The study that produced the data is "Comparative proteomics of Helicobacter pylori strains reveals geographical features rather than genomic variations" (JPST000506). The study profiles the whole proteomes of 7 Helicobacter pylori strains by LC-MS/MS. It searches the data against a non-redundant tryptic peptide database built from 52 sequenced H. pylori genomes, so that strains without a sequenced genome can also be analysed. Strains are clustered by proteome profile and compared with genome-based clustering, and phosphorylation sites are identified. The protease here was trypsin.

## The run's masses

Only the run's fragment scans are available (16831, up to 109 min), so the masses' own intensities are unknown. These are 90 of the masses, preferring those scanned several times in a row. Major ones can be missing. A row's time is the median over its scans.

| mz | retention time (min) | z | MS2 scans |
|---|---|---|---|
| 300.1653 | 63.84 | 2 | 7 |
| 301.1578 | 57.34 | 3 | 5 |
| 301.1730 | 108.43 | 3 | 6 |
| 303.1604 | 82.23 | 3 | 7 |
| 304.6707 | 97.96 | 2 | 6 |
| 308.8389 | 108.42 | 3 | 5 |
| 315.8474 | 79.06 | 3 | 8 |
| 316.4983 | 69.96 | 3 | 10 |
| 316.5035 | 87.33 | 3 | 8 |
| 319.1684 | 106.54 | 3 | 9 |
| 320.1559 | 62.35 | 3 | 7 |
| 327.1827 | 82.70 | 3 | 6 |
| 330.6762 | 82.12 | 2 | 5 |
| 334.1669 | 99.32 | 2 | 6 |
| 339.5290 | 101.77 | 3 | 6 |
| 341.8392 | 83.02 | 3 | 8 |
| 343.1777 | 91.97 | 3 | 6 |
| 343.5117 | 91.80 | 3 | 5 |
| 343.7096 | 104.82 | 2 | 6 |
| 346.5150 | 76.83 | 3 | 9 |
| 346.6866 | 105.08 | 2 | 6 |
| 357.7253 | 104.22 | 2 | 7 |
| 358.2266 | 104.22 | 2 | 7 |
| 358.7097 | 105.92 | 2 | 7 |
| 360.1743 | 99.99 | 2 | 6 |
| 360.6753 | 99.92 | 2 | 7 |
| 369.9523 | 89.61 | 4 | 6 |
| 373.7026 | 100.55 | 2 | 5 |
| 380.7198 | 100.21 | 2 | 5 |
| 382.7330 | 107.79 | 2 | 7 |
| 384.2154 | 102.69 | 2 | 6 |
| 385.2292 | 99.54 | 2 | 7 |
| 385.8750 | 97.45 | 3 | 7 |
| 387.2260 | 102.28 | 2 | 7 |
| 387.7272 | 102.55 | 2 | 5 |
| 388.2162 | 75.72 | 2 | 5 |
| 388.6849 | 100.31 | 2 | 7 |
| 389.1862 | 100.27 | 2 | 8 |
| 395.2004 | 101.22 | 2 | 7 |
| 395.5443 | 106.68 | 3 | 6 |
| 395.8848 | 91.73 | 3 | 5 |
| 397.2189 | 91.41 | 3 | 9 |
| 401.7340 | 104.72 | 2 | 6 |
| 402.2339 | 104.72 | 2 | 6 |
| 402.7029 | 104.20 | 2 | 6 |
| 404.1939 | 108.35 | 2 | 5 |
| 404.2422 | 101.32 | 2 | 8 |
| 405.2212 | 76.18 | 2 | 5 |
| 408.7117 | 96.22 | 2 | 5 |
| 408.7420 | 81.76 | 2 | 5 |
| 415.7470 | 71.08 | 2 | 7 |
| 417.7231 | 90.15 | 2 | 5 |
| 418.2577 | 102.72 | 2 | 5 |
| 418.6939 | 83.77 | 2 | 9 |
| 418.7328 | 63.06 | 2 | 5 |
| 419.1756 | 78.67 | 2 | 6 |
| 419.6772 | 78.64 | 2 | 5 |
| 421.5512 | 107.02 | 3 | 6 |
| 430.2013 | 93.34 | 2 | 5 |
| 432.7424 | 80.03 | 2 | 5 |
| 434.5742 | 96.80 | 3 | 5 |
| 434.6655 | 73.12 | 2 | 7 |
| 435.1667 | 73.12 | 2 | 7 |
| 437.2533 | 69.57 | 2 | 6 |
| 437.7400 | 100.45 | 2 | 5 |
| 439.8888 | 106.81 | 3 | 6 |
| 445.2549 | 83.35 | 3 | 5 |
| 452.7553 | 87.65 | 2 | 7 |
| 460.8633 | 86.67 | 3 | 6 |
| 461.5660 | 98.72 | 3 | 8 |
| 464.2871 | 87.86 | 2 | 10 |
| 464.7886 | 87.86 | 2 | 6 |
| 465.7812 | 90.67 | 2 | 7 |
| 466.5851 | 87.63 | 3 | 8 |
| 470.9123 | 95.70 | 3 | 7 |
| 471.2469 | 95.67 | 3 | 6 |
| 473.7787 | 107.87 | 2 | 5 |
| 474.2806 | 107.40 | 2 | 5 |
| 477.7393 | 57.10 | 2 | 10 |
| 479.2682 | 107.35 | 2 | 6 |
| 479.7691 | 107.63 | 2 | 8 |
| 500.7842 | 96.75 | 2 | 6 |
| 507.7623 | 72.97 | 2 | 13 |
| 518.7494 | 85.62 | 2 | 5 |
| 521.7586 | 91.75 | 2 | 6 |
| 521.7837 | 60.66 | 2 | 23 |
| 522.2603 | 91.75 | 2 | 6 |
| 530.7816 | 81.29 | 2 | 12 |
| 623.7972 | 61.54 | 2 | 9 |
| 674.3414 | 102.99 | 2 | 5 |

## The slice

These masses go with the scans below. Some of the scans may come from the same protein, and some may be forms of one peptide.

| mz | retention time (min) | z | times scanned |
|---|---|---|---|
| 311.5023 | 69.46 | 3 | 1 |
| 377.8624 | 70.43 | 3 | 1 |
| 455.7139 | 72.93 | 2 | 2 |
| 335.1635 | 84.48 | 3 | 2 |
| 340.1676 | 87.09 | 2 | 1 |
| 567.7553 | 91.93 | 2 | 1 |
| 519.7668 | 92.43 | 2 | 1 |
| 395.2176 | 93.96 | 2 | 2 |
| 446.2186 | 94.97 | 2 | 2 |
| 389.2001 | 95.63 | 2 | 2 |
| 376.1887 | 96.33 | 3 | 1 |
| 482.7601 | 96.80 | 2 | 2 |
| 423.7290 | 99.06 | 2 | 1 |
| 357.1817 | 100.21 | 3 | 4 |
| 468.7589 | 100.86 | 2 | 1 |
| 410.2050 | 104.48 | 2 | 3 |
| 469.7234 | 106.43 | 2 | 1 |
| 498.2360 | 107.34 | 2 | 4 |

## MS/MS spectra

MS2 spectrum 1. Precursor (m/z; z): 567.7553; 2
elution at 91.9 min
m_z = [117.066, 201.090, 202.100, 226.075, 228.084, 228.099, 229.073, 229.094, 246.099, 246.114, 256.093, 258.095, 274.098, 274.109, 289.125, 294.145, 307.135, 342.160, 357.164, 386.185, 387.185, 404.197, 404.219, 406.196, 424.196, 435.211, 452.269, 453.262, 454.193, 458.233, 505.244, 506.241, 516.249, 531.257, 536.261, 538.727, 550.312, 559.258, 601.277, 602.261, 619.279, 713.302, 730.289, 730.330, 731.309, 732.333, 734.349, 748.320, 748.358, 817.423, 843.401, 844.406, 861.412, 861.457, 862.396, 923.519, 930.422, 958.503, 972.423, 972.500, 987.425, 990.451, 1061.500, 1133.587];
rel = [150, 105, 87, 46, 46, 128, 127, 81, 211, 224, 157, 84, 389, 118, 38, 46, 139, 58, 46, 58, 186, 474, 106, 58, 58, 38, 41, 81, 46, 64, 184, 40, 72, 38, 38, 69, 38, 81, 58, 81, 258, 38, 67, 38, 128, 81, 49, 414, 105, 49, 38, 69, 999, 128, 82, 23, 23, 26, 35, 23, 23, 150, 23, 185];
Top hit: [+57.0215]-SELENTPC[+57.0215]K [highly likely]
Source protein: Isoleucine--tRNA ligase (ileS, P56456)
Identified fragments: 404.197 y3 | 505.244 y4 | 619.279 y5 | 748.320 y6 | 861.412 y7 | 990.451 y8 | 274.109 b2 | 387.185 b3 | 731.309 b6 | 386.185 y3-H2O | 601.277 y5-H2O | 602.261 y5-NH3 | 730.330 y6-H2O | 843.401 y7-H2O | 972.423 y8-H2O | 256.093 b2-H2O | 713.302 b6-H2O | 117.066 a1

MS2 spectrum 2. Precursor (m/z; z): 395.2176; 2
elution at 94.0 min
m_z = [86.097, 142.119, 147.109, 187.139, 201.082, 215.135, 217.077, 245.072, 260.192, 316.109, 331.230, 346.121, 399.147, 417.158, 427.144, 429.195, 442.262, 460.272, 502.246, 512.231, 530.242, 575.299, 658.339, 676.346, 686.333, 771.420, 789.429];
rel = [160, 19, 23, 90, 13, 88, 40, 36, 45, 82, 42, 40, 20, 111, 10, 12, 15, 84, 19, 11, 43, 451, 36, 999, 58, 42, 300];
Top hit: ITDEAIK [almost certain]
Source protein: Ribosome-recycling factor (frr, P56398)
Identified fragments: 147.109 y1 | 260.192 y2 | 331.230 y3 | 460.272 y4 | 575.299 y5 | 676.346 y6 | 215.135 b2 | 530.242 b5 | 442.262 y4-H2O | 658.339 y6-H2O | 512.231 b5-H2O | 502.246 a5 | 789.429 p | 245.072 internal DE | 316.109 internal DEA | 346.121 internal TDE | 417.158 internal TDEA | 429.195 internal DEAI | 86.097 L/I immonium

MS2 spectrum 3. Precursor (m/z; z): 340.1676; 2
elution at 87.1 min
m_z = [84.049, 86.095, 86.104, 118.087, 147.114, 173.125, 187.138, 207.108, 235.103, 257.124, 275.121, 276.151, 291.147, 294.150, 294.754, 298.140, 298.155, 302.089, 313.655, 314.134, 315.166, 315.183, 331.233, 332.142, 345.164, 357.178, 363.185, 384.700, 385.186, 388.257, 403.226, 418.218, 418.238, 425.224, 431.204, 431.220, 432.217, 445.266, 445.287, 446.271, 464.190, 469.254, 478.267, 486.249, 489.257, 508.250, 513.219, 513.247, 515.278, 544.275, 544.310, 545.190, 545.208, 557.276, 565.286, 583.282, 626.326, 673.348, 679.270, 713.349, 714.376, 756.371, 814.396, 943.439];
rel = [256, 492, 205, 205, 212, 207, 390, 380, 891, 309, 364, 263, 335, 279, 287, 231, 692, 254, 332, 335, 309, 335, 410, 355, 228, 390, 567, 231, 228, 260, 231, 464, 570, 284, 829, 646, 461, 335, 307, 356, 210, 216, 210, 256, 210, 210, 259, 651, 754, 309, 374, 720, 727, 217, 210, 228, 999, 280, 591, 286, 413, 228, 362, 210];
Top hit: unassigned

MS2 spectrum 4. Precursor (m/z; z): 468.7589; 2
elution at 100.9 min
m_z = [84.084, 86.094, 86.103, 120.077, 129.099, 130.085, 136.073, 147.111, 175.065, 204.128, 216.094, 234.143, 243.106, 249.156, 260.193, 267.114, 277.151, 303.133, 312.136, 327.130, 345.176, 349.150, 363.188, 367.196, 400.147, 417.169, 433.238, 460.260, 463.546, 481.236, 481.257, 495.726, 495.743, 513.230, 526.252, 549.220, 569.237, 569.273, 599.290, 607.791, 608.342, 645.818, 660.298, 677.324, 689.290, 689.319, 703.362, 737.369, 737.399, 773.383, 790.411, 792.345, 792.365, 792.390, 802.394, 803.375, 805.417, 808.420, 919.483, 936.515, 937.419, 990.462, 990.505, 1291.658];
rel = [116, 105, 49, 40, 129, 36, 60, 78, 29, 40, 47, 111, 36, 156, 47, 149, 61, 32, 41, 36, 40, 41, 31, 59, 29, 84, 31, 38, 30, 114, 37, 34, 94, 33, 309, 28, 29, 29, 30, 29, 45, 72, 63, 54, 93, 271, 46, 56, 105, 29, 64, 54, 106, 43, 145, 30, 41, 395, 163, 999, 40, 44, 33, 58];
Top hit: KAESNFLK [almost certain]
Source protein: Uncharacterized protein pz30sb (pz30sb, B3VT88)
Identified fragments: 147.111 y1 | 260.193 y2 | 608.342 y5 | 737.369 y6 | 808.420 y7 | 677.324 b6 | 790.411 b7 | 130.085 y1-NH3 | 513.230 b5-NH3 | 660.298 b6-NH3 | 773.383 b7-NH3 | 936.515 p | 86.094 L/I immonium

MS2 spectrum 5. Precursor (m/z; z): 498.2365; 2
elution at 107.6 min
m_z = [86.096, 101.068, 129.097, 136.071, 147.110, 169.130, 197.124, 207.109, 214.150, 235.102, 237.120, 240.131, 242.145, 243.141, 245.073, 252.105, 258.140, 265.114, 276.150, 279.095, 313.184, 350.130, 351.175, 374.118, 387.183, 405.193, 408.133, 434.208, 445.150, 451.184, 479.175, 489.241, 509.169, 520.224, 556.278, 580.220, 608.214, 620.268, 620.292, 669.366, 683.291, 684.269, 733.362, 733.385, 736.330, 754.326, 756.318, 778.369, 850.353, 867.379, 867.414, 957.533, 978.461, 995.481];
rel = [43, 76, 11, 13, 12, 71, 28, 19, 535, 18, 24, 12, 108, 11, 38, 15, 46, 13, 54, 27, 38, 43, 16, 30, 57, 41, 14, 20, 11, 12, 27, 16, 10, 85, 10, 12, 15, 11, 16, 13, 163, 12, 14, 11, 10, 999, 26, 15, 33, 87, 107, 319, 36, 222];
Top hit: [+57.0215]-AIAYDEEK [highly likely]
Source protein: a variant or close relative of Small ribosomal subunit protein bS1 (rpsA, P56008)
Identified fragments: 147.110 y1 | 276.150 y2 | 405.193 y3 | 520.224 y4 | 683.291 y5 | 754.326 y6 | 867.414 y7 | 434.208 y7(2+) | 242.145 b2 | 313.184 b3 | 258.140 y2-H2O | 387.183 y3-H2O | 252.105 y4-NH3(2+) | 214.150 a2 | 489.241 p-H2O(2+) | 245.073 internal DE | 279.095 internal YD | 350.130 internal AYD | 374.118 internal DEE | 479.175 internal AYDE | 86.096 L/I immonium

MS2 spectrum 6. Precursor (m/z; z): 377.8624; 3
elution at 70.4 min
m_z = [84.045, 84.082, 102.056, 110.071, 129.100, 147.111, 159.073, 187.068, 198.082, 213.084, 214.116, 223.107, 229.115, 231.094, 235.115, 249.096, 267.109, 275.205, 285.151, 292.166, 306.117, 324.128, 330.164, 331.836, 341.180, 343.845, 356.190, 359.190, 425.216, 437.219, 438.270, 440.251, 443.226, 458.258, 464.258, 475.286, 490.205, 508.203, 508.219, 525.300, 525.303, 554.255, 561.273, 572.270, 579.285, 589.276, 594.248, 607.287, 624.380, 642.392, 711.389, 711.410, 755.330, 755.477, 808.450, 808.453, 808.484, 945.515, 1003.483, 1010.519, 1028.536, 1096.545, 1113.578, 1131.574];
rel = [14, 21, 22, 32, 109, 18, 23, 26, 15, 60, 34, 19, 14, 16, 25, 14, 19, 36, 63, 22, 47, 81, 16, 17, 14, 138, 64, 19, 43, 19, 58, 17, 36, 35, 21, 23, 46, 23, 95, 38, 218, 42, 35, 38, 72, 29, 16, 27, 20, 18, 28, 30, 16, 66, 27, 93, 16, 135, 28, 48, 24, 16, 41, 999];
Top hit: GEHPSVSYKK [almost certain]
Source protein: Small ribosomal subunit protein bS1 (rpsA, P56008)
Identified fragments: 147.111 y1 | 275.205 y2 | 438.270 y3 | 525.303 y4 | 624.380 y5 | 711.410 y6 | 808.453 y7 | 945.515 y8 | 187.068 b2 | 324.128 b3 | 508.219 b5 | 607.287 b6 | 129.100 y1-H2O | 464.258 y8-H2O(2+) | 306.117 b3-H2O | 490.205 b5-H2O | 589.276 b6-H2O | 579.285 a6 | 1131.574 p | 84.045 E-H2O immonium | 84.082 K-NH3 immonium | 102.056 E immonium | 110.071 H immonium

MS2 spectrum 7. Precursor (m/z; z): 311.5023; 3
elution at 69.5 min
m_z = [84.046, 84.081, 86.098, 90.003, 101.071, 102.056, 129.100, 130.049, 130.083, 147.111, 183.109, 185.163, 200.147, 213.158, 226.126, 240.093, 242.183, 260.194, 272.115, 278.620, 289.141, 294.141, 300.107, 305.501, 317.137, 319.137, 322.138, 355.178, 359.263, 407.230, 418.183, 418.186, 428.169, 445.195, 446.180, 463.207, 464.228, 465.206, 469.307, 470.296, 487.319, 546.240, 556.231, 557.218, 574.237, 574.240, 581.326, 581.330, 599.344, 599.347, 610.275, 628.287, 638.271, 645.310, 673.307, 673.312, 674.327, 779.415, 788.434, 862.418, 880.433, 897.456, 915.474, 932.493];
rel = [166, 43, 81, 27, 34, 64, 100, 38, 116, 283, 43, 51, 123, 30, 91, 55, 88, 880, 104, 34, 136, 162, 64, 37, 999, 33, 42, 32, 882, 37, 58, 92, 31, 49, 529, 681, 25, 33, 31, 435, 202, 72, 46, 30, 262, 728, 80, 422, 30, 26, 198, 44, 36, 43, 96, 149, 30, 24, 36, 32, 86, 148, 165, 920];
Top hit: RC[+57.0215]EQVLK [almost certain]
Source protein: Isoleucine--tRNA ligase (ileS, P56456)
Identified fragments: 147.111 y1 | 260.194 y2 | 359.263 y3 | 487.319 y4 | 317.137 b2 | 446.180 b3 | 574.240 b4 | 673.307 b5 | 129.100 y1-H2O | 130.083 y1-NH3 | 242.183 y2-H2O | 469.307 y4-H2O | 470.296 y4-NH3 | 599.344 y5-NH3 | 300.107 b2-NH3 | 428.169 b3-H2O | 556.231 b4-H2O | 557.218 b4-NH3 | 278.620 b4-H2O(2+) | 289.141 a2 | 418.186 a3 | 546.240 a4 | 645.310 a5 | 305.501 p-H2O(3+) | 932.493 p | 185.163 internal VL-CO | 213.158 internal VL | 84.081 K-NH3 immonium | 86.098 L/I immonium | 101.071 Q immonium | 102.056 E immonium

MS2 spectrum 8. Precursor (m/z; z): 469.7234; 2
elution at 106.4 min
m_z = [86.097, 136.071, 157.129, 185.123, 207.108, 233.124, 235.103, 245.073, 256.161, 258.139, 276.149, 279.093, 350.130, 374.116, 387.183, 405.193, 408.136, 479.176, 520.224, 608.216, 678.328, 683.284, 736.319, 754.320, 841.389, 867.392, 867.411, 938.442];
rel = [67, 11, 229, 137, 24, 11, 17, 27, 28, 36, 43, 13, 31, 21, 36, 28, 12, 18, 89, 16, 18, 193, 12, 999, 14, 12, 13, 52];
Compared with scan 5, the neutral mass is about 57.03 Da lighter. Shared peaks include that scan's y2, y3, y4, y5, y6 and y7. Shifted by that mass: that scan's b3 to 256.161.
Top hit: AIAYDEEK [almost certain]
Source protein: a variant or close relative of Small ribosomal subunit protein bS1 (rpsA, P56008)
Identified fragments: 276.149 y2 | 405.193 y3 | 520.224 y4 | 683.284 y5 | 754.320 y6 | 867.411 y7 | 256.161 b3 | 258.139 y2-H2O | 387.183 y3-H2O | 736.319 y6-H2O | 938.442 p | 350.130 internal AYD | 374.116 internal DEE | 408.136 internal YDE | 479.176 internal AYDE | 86.097 L/I immonium

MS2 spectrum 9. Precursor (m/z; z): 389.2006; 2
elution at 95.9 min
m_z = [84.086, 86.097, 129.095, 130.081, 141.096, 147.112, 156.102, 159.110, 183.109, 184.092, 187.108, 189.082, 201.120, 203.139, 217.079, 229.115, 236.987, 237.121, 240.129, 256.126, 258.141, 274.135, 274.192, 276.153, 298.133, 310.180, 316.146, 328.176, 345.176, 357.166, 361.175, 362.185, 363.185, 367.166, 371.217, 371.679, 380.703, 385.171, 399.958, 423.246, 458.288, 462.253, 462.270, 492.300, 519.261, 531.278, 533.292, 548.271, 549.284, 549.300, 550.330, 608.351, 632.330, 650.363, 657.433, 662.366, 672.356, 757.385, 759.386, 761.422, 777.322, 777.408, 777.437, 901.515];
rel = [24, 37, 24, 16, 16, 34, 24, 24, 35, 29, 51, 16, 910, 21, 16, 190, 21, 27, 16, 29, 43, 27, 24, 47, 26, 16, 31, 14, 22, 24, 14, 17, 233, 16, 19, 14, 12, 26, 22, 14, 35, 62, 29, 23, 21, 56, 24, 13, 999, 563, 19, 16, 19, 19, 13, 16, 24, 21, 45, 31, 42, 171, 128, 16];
Top hit: DISVSEK [almost certain]
Source protein: Isoleucine--tRNA ligase (ileS, P56456)
Identified fragments: 147.112 y1 | 276.153 y2 | 363.185 y3 | 462.253 y4 | 549.284 y5 | 662.366 y6 | 229.115 b2 | 316.146 b3 | 258.141 y2-H2O | 345.176 y3-H2O | 531.278 y5-H2O | 201.120 a2 | 159.110 internal SV-CO | 187.108 internal SV | 217.079 internal SE | 256.126 internal SVS-H2O | 274.135 internal SVS | 86.097 L/I immonium

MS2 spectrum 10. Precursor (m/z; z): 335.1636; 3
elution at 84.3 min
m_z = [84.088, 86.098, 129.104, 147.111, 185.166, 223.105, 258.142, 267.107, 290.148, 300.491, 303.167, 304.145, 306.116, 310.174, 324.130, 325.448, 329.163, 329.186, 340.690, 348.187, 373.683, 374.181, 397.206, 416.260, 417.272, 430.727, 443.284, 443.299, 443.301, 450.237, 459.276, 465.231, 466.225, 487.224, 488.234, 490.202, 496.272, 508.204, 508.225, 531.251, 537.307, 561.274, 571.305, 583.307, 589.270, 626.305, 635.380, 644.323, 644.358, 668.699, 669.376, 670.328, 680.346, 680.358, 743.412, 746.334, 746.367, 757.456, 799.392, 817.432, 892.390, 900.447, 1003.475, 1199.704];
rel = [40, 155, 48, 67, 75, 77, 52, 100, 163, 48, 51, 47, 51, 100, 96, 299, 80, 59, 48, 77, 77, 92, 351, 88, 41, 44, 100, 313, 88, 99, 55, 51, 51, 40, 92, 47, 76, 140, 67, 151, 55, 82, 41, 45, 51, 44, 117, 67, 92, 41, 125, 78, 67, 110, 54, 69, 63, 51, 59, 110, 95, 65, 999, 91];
Compared with scan 6, this peptide measures about 128.10 Da lighter. Shared peaks include that scan's b3, b5 and y1. Shifted by that mass: scan 6's y3 to 310.174 (y2 here), y4 to 397.206 (y3 here), y5 to 496.272 (y4 here), y6 to 583.307 (y5 here), y7 to 680.358 (y6 here).
Top hit: GEHPSVSYK [almost certain]
Source protein: Small ribosomal subunit protein bS1 (rpsA, P56008)
Identified fragments: 147.111 y1 | 310.174 y2 | 397.206 y3 | 496.272 y4 | 583.307 y5 | 680.358 y6 | 340.690 y6(2+) | 817.432 y7 | 324.130 b3 | 508.225 b5 | 304.145 b6(2+) | 306.116 b3-H2O | 490.202 b5-H2O | 589.270 b6-H2O | 329.163 p-H2O(3+) | 1003.475 p

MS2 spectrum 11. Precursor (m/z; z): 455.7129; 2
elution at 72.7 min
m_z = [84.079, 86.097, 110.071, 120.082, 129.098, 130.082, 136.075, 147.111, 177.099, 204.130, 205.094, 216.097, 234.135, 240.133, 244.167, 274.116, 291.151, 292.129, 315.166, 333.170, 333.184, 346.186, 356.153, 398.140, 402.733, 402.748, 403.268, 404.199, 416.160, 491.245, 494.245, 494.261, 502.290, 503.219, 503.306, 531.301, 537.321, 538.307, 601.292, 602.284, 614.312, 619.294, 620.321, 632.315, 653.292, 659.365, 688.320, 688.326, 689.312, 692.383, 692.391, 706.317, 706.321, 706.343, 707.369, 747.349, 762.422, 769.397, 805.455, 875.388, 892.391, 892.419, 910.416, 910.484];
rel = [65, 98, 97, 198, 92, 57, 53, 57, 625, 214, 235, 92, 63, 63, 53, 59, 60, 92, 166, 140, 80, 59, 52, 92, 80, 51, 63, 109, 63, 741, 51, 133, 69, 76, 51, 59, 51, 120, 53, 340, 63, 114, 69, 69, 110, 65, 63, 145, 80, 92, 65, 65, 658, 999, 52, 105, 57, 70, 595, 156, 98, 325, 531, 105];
Top hit: GFSQSAE[+57.0215]K [more likely than not]
Source protein: PorB subunit of pyruvate:flavodoxin oxidoreductase (porB, O68224), if the peptide is right
Identified fragments: 147.111 y1 | 333.170 y2 | 491.245 y4 | 619.294 y5 | 706.343 y6 | 205.094 b2 | 292.129 b3 | 315.166 y2-H2O | 601.292 y5-H2O | 602.284 y5-NH3 | 688.326 y6-H2O | 689.312 y6-NH3 | 274.116 b3-H2O | 177.099 a2 | 910.416 p | 84.079 K-NH3 immonium | 120.082 F immonium

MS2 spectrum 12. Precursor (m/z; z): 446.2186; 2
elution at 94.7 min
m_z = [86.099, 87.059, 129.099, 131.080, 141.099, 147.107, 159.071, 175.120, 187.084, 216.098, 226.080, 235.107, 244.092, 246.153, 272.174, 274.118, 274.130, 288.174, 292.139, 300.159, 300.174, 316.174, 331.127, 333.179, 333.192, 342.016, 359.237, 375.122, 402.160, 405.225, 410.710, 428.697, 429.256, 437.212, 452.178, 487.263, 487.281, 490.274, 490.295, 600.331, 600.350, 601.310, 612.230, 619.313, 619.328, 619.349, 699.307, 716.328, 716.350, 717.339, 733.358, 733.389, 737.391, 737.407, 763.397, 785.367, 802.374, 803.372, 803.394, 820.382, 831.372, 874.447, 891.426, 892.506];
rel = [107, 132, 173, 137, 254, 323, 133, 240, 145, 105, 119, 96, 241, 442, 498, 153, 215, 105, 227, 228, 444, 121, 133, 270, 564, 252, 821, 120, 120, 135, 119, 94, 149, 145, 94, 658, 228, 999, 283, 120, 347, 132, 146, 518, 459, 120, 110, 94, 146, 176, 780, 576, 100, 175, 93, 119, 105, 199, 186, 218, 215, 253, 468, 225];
Top hit: ASNEMIAR [almost certain]
Source protein: DNA 3'-5' helicase (B0X56_06155, A0ABD6QW99)
Identified fragments: 175.120 y1 | 246.153 y2 | 359.237 y3 | 490.274 y4 | 619.328 y5 | 733.358 y6 | 820.382 y7 | 410.710 y7(2+) | 402.160 b4 | 601.310 y5-H2O | 716.350 y6-NH3 | 802.374 y7-H2O | 803.372 y7-NH3 | 699.307 b7-H2O | 131.080 a2 | 437.212 p-H2O(2+) | 891.426 p | 86.099 L/I immonium

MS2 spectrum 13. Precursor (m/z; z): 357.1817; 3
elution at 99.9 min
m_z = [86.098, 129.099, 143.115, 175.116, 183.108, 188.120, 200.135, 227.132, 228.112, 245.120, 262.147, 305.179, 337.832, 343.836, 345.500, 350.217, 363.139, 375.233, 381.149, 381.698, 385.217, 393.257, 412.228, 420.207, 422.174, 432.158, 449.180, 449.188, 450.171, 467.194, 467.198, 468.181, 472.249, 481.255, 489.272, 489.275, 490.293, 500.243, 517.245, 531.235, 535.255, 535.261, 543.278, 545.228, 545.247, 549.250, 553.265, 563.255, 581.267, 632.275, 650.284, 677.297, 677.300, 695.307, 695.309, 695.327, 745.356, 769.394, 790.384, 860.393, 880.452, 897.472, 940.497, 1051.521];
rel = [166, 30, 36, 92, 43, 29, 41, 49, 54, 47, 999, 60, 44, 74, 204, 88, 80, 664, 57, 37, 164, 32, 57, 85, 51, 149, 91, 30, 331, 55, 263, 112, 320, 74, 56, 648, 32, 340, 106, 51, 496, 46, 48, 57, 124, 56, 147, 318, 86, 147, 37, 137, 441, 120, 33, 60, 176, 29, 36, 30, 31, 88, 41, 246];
Top hit: ENHSINISR [almost certain]
Source protein: Small ribosomal subunit protein bS1 (rpsA, P56008)
Identified fragments: 175.116 y1 | 262.147 y2 | 375.233 y3 | 188.120 y3(2+) | 489.275 y4 | 940.497 y8 | 381.149 b3 | 468.181 b4 | 581.267 b5 | 695.309 b6 | 245.120 y2-NH3 | 472.249 y4-NH3 | 363.139 b3-H2O | 450.171 b4-H2O | 563.255 b5-H2O | 677.300 b6-H2O | 790.384 b7-H2O | 86.098 L/I immonium

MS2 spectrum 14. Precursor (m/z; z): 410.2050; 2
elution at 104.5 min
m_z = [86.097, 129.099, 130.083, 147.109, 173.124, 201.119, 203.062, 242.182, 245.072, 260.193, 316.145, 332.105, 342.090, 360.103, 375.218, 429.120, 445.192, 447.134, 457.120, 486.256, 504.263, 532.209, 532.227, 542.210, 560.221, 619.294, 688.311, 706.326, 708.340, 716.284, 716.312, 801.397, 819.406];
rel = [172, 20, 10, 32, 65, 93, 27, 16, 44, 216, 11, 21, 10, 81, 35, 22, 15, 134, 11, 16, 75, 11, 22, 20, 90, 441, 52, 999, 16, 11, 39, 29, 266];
Top hit: LSDEDIK [almost certain]
Source protein: Cytochrome c (RGC63_01290, A0AAW9KTH0) (or a close relative)
Identified fragments: 260.193 y2 | 375.218 y3 | 504.263 y4 | 619.294 y5 | 706.326 y6 | 316.145 b3 | 445.192 b4 | 560.221 b5 | 486.256 y4-H2O | 688.311 y6-H2O | 542.210 b5-H2O | 532.227 a5 | 819.406 p | 332.105 internal SDE | 342.090 internal DED-H2O | 360.103 internal DED | 447.134 internal SDED | 86.097 L/I immonium

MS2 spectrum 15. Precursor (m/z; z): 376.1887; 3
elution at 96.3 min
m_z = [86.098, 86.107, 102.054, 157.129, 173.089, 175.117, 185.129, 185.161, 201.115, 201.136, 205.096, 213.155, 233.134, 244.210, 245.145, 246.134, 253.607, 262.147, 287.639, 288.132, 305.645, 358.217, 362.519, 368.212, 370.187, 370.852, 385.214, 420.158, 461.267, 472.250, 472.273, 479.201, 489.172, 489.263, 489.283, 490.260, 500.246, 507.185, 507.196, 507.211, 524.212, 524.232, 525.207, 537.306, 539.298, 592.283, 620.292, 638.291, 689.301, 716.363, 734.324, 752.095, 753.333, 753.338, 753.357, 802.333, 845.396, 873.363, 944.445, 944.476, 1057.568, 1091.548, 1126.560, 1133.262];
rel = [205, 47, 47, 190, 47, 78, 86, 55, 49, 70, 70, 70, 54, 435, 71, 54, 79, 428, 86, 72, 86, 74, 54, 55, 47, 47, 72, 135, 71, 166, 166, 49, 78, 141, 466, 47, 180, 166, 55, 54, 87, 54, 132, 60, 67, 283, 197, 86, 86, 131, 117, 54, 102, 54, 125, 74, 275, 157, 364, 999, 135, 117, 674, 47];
Top hit: ENH[+57.0215]SINISR [less likely]; alternatively [+57.0215]-ENHSINISR [less likely]; alternatively E[+57.0215]NHSINISR [less likely]
Source protein: Small ribosomal subunit protein bS1 (rpsA, P56008), if the peptide is right
Identified fragments for the leading candidate: 175.117 y1 | 262.147 y2 | 489.283 y4 | 245.145 y4(2+) | 525.207 b4 | 638.291 b5 | 472.250 y4-NH3 | 490.260 y8-H2O(2+) | 420.158 b3-H2O | 507.196 b4-H2O | 734.324 b6-H2O | 102.054 a1 | 370.187 p-H2O(3+) | 1126.560 p | 86.098 L/I immonium

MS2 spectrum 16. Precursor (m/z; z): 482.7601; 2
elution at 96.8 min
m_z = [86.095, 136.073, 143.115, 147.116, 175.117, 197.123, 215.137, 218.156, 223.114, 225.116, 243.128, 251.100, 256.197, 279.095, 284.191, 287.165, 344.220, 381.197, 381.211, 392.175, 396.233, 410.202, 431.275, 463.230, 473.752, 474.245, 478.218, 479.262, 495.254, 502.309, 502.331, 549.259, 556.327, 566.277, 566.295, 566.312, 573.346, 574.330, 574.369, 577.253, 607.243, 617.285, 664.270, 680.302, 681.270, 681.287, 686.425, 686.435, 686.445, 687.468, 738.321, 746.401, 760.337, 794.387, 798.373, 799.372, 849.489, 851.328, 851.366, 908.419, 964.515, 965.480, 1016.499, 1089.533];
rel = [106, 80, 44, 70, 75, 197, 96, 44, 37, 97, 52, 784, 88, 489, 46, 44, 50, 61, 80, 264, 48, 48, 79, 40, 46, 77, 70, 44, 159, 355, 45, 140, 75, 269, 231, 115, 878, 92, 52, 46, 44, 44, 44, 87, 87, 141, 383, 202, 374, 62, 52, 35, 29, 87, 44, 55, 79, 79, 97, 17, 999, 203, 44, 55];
Top hit: DYLAAQKR [almost certain]
Source protein: a variant or close relative of PorB subunit of pyruvate:flavodoxin oxidoreductase (porB, O68224)
Identified fragments: 175.117 y1 | 431.275 y3 | 502.309 y4 | 573.346 y5 | 686.435 y6 | 849.489 y7 | 279.095 b2 | 392.175 b3 | 556.327 y5-NH3 | 251.100 a2 | 473.752 p-H2O(2+) | 474.245 p-NH3(2+) | 964.515 p | 86.095 L/I immonium | 136.073 Y immonium

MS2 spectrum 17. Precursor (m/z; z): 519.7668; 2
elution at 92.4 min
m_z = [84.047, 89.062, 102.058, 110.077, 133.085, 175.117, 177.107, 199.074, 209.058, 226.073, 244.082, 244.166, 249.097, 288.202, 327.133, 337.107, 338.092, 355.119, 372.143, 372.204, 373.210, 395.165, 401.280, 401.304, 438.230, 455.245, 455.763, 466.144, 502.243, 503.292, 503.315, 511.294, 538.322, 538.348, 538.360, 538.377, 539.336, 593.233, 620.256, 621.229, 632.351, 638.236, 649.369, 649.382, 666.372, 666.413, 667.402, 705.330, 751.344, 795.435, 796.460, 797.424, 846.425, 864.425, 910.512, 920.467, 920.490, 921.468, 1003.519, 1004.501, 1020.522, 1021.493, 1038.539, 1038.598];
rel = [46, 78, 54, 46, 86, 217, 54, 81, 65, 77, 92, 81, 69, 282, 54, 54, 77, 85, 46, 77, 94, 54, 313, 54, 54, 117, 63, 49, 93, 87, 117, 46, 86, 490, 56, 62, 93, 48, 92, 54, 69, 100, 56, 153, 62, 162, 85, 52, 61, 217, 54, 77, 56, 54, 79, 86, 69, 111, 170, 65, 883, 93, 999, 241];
Top hit: ENEQHILR [almost certain]
Source protein: Ribosome maturation factor RimP (rimP, A0A1Q9JBI3)
Identified fragments: 175.117 y1 | 288.202 y2 | 401.280 y3 | 538.348 y4 | 666.413 y5 | 795.435 y6 | 455.245 y7(2+) | 751.344 b6 | 864.425 b7 | 649.382 y5-NH3 | 355.119 b3-H2O | 621.229 b5-NH3 | 846.425 b7-H2O | 395.165 internal EQH

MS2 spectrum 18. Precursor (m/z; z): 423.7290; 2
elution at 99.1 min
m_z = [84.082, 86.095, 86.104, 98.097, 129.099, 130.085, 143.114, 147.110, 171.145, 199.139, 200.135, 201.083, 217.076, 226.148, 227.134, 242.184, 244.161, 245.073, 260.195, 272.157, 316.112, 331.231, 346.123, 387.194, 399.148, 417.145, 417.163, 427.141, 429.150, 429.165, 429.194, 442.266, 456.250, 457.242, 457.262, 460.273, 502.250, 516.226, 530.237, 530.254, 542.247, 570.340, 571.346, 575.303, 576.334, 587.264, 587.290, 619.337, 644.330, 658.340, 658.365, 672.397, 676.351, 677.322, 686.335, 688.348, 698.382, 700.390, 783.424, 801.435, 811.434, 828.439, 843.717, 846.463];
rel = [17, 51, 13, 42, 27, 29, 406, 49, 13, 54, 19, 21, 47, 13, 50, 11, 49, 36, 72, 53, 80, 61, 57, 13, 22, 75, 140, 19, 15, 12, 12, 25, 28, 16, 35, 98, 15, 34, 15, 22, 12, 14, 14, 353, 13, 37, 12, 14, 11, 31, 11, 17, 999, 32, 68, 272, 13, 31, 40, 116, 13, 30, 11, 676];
Relative to scan 2, the neutral mass is about 57.02 Da heavier. The peaks in common include scan 2's y1, y2, y3, y4, y5 and y6. Shifted by that mass: scan 2's b2 to 272.157, b5 to 587.264.
Top hit: [+57.0215]-ITDEAIK [more likely than not]
Source protein: Ribosome-recycling factor (frr, P56398), if the peptide is right
Identified fragments: 147.110 y1 | 260.195 y2 | 331.231 y3 | 460.273 y4 | 575.303 y5 | 676.351 y6 | 272.157 b2 | 516.226 b4 | 587.264 b5 | 130.085 y1-NH3 | 242.184 y2-H2O | 442.266 y4-H2O | 658.340 y6-H2O | 244.161 a2 | 245.073 internal DE | 316.112 internal DEA | 346.123 internal TDE | 429.194 internal DEAI | 86.095 L/I immonium

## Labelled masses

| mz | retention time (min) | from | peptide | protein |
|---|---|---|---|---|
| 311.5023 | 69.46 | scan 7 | RC[+57.0215]EQVLK | ileS |
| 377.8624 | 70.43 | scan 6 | GEHPSVSYKK | rpsA |
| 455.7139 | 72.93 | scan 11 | GFSQSAE[+57.0215]K (uncertain) | porB, if the peptide is right |
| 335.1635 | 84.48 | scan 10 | GEHPSVSYK | rpsA |
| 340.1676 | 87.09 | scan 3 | not assigned | - |
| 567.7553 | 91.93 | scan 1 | [+57.0215]-SELENTPC[+57.0215]K | ileS |
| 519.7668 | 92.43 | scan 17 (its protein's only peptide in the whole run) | ENEQHILR | rimP (rests on one peptide) |
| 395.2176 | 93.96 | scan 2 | ITDEAIK | frr |
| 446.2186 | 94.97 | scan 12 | ASNEMIAR | DNA 3'-5' helicase (A0ABD6QW99) |
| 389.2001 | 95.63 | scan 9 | DISVSEK | ileS |
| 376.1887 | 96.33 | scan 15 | ENH[+57.0215]SINISR (only a guess) | rpsA, if the peptide is right |
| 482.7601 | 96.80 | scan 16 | DYLAAQKR | a variant or close relative of porB |
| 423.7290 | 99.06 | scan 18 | [+57.0215]-ITDEAIK (uncertain) | frr, if the peptide is right |
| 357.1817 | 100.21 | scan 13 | ENHSINISR | rpsA |
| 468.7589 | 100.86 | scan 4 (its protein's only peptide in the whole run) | KAESNFLK | pz30sb (rests on one peptide) |
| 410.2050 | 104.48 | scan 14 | LSDEDIK | Cytochrome c (A0AAW9KTH0) (or a close relative) |
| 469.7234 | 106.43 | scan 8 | AIAYDEEK | a variant or close relative of rpsA |
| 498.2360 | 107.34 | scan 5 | [+57.0215]-AIAYDEEK | a variant or close relative of rpsA |

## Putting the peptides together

- Scans 1, 7 and 9: 3 peptides of Isoleucine--tRNA ligase (ileS, P56456). These scans cover residues 802-808 and 903-918 of its 920 residues.
- Scans 5, 6, 8, 10 and 13: 4 peptides of Small ribosomal subunit protein bS1 (rpsA, P56008) or of its close relatives. Scan 15 may belong here too.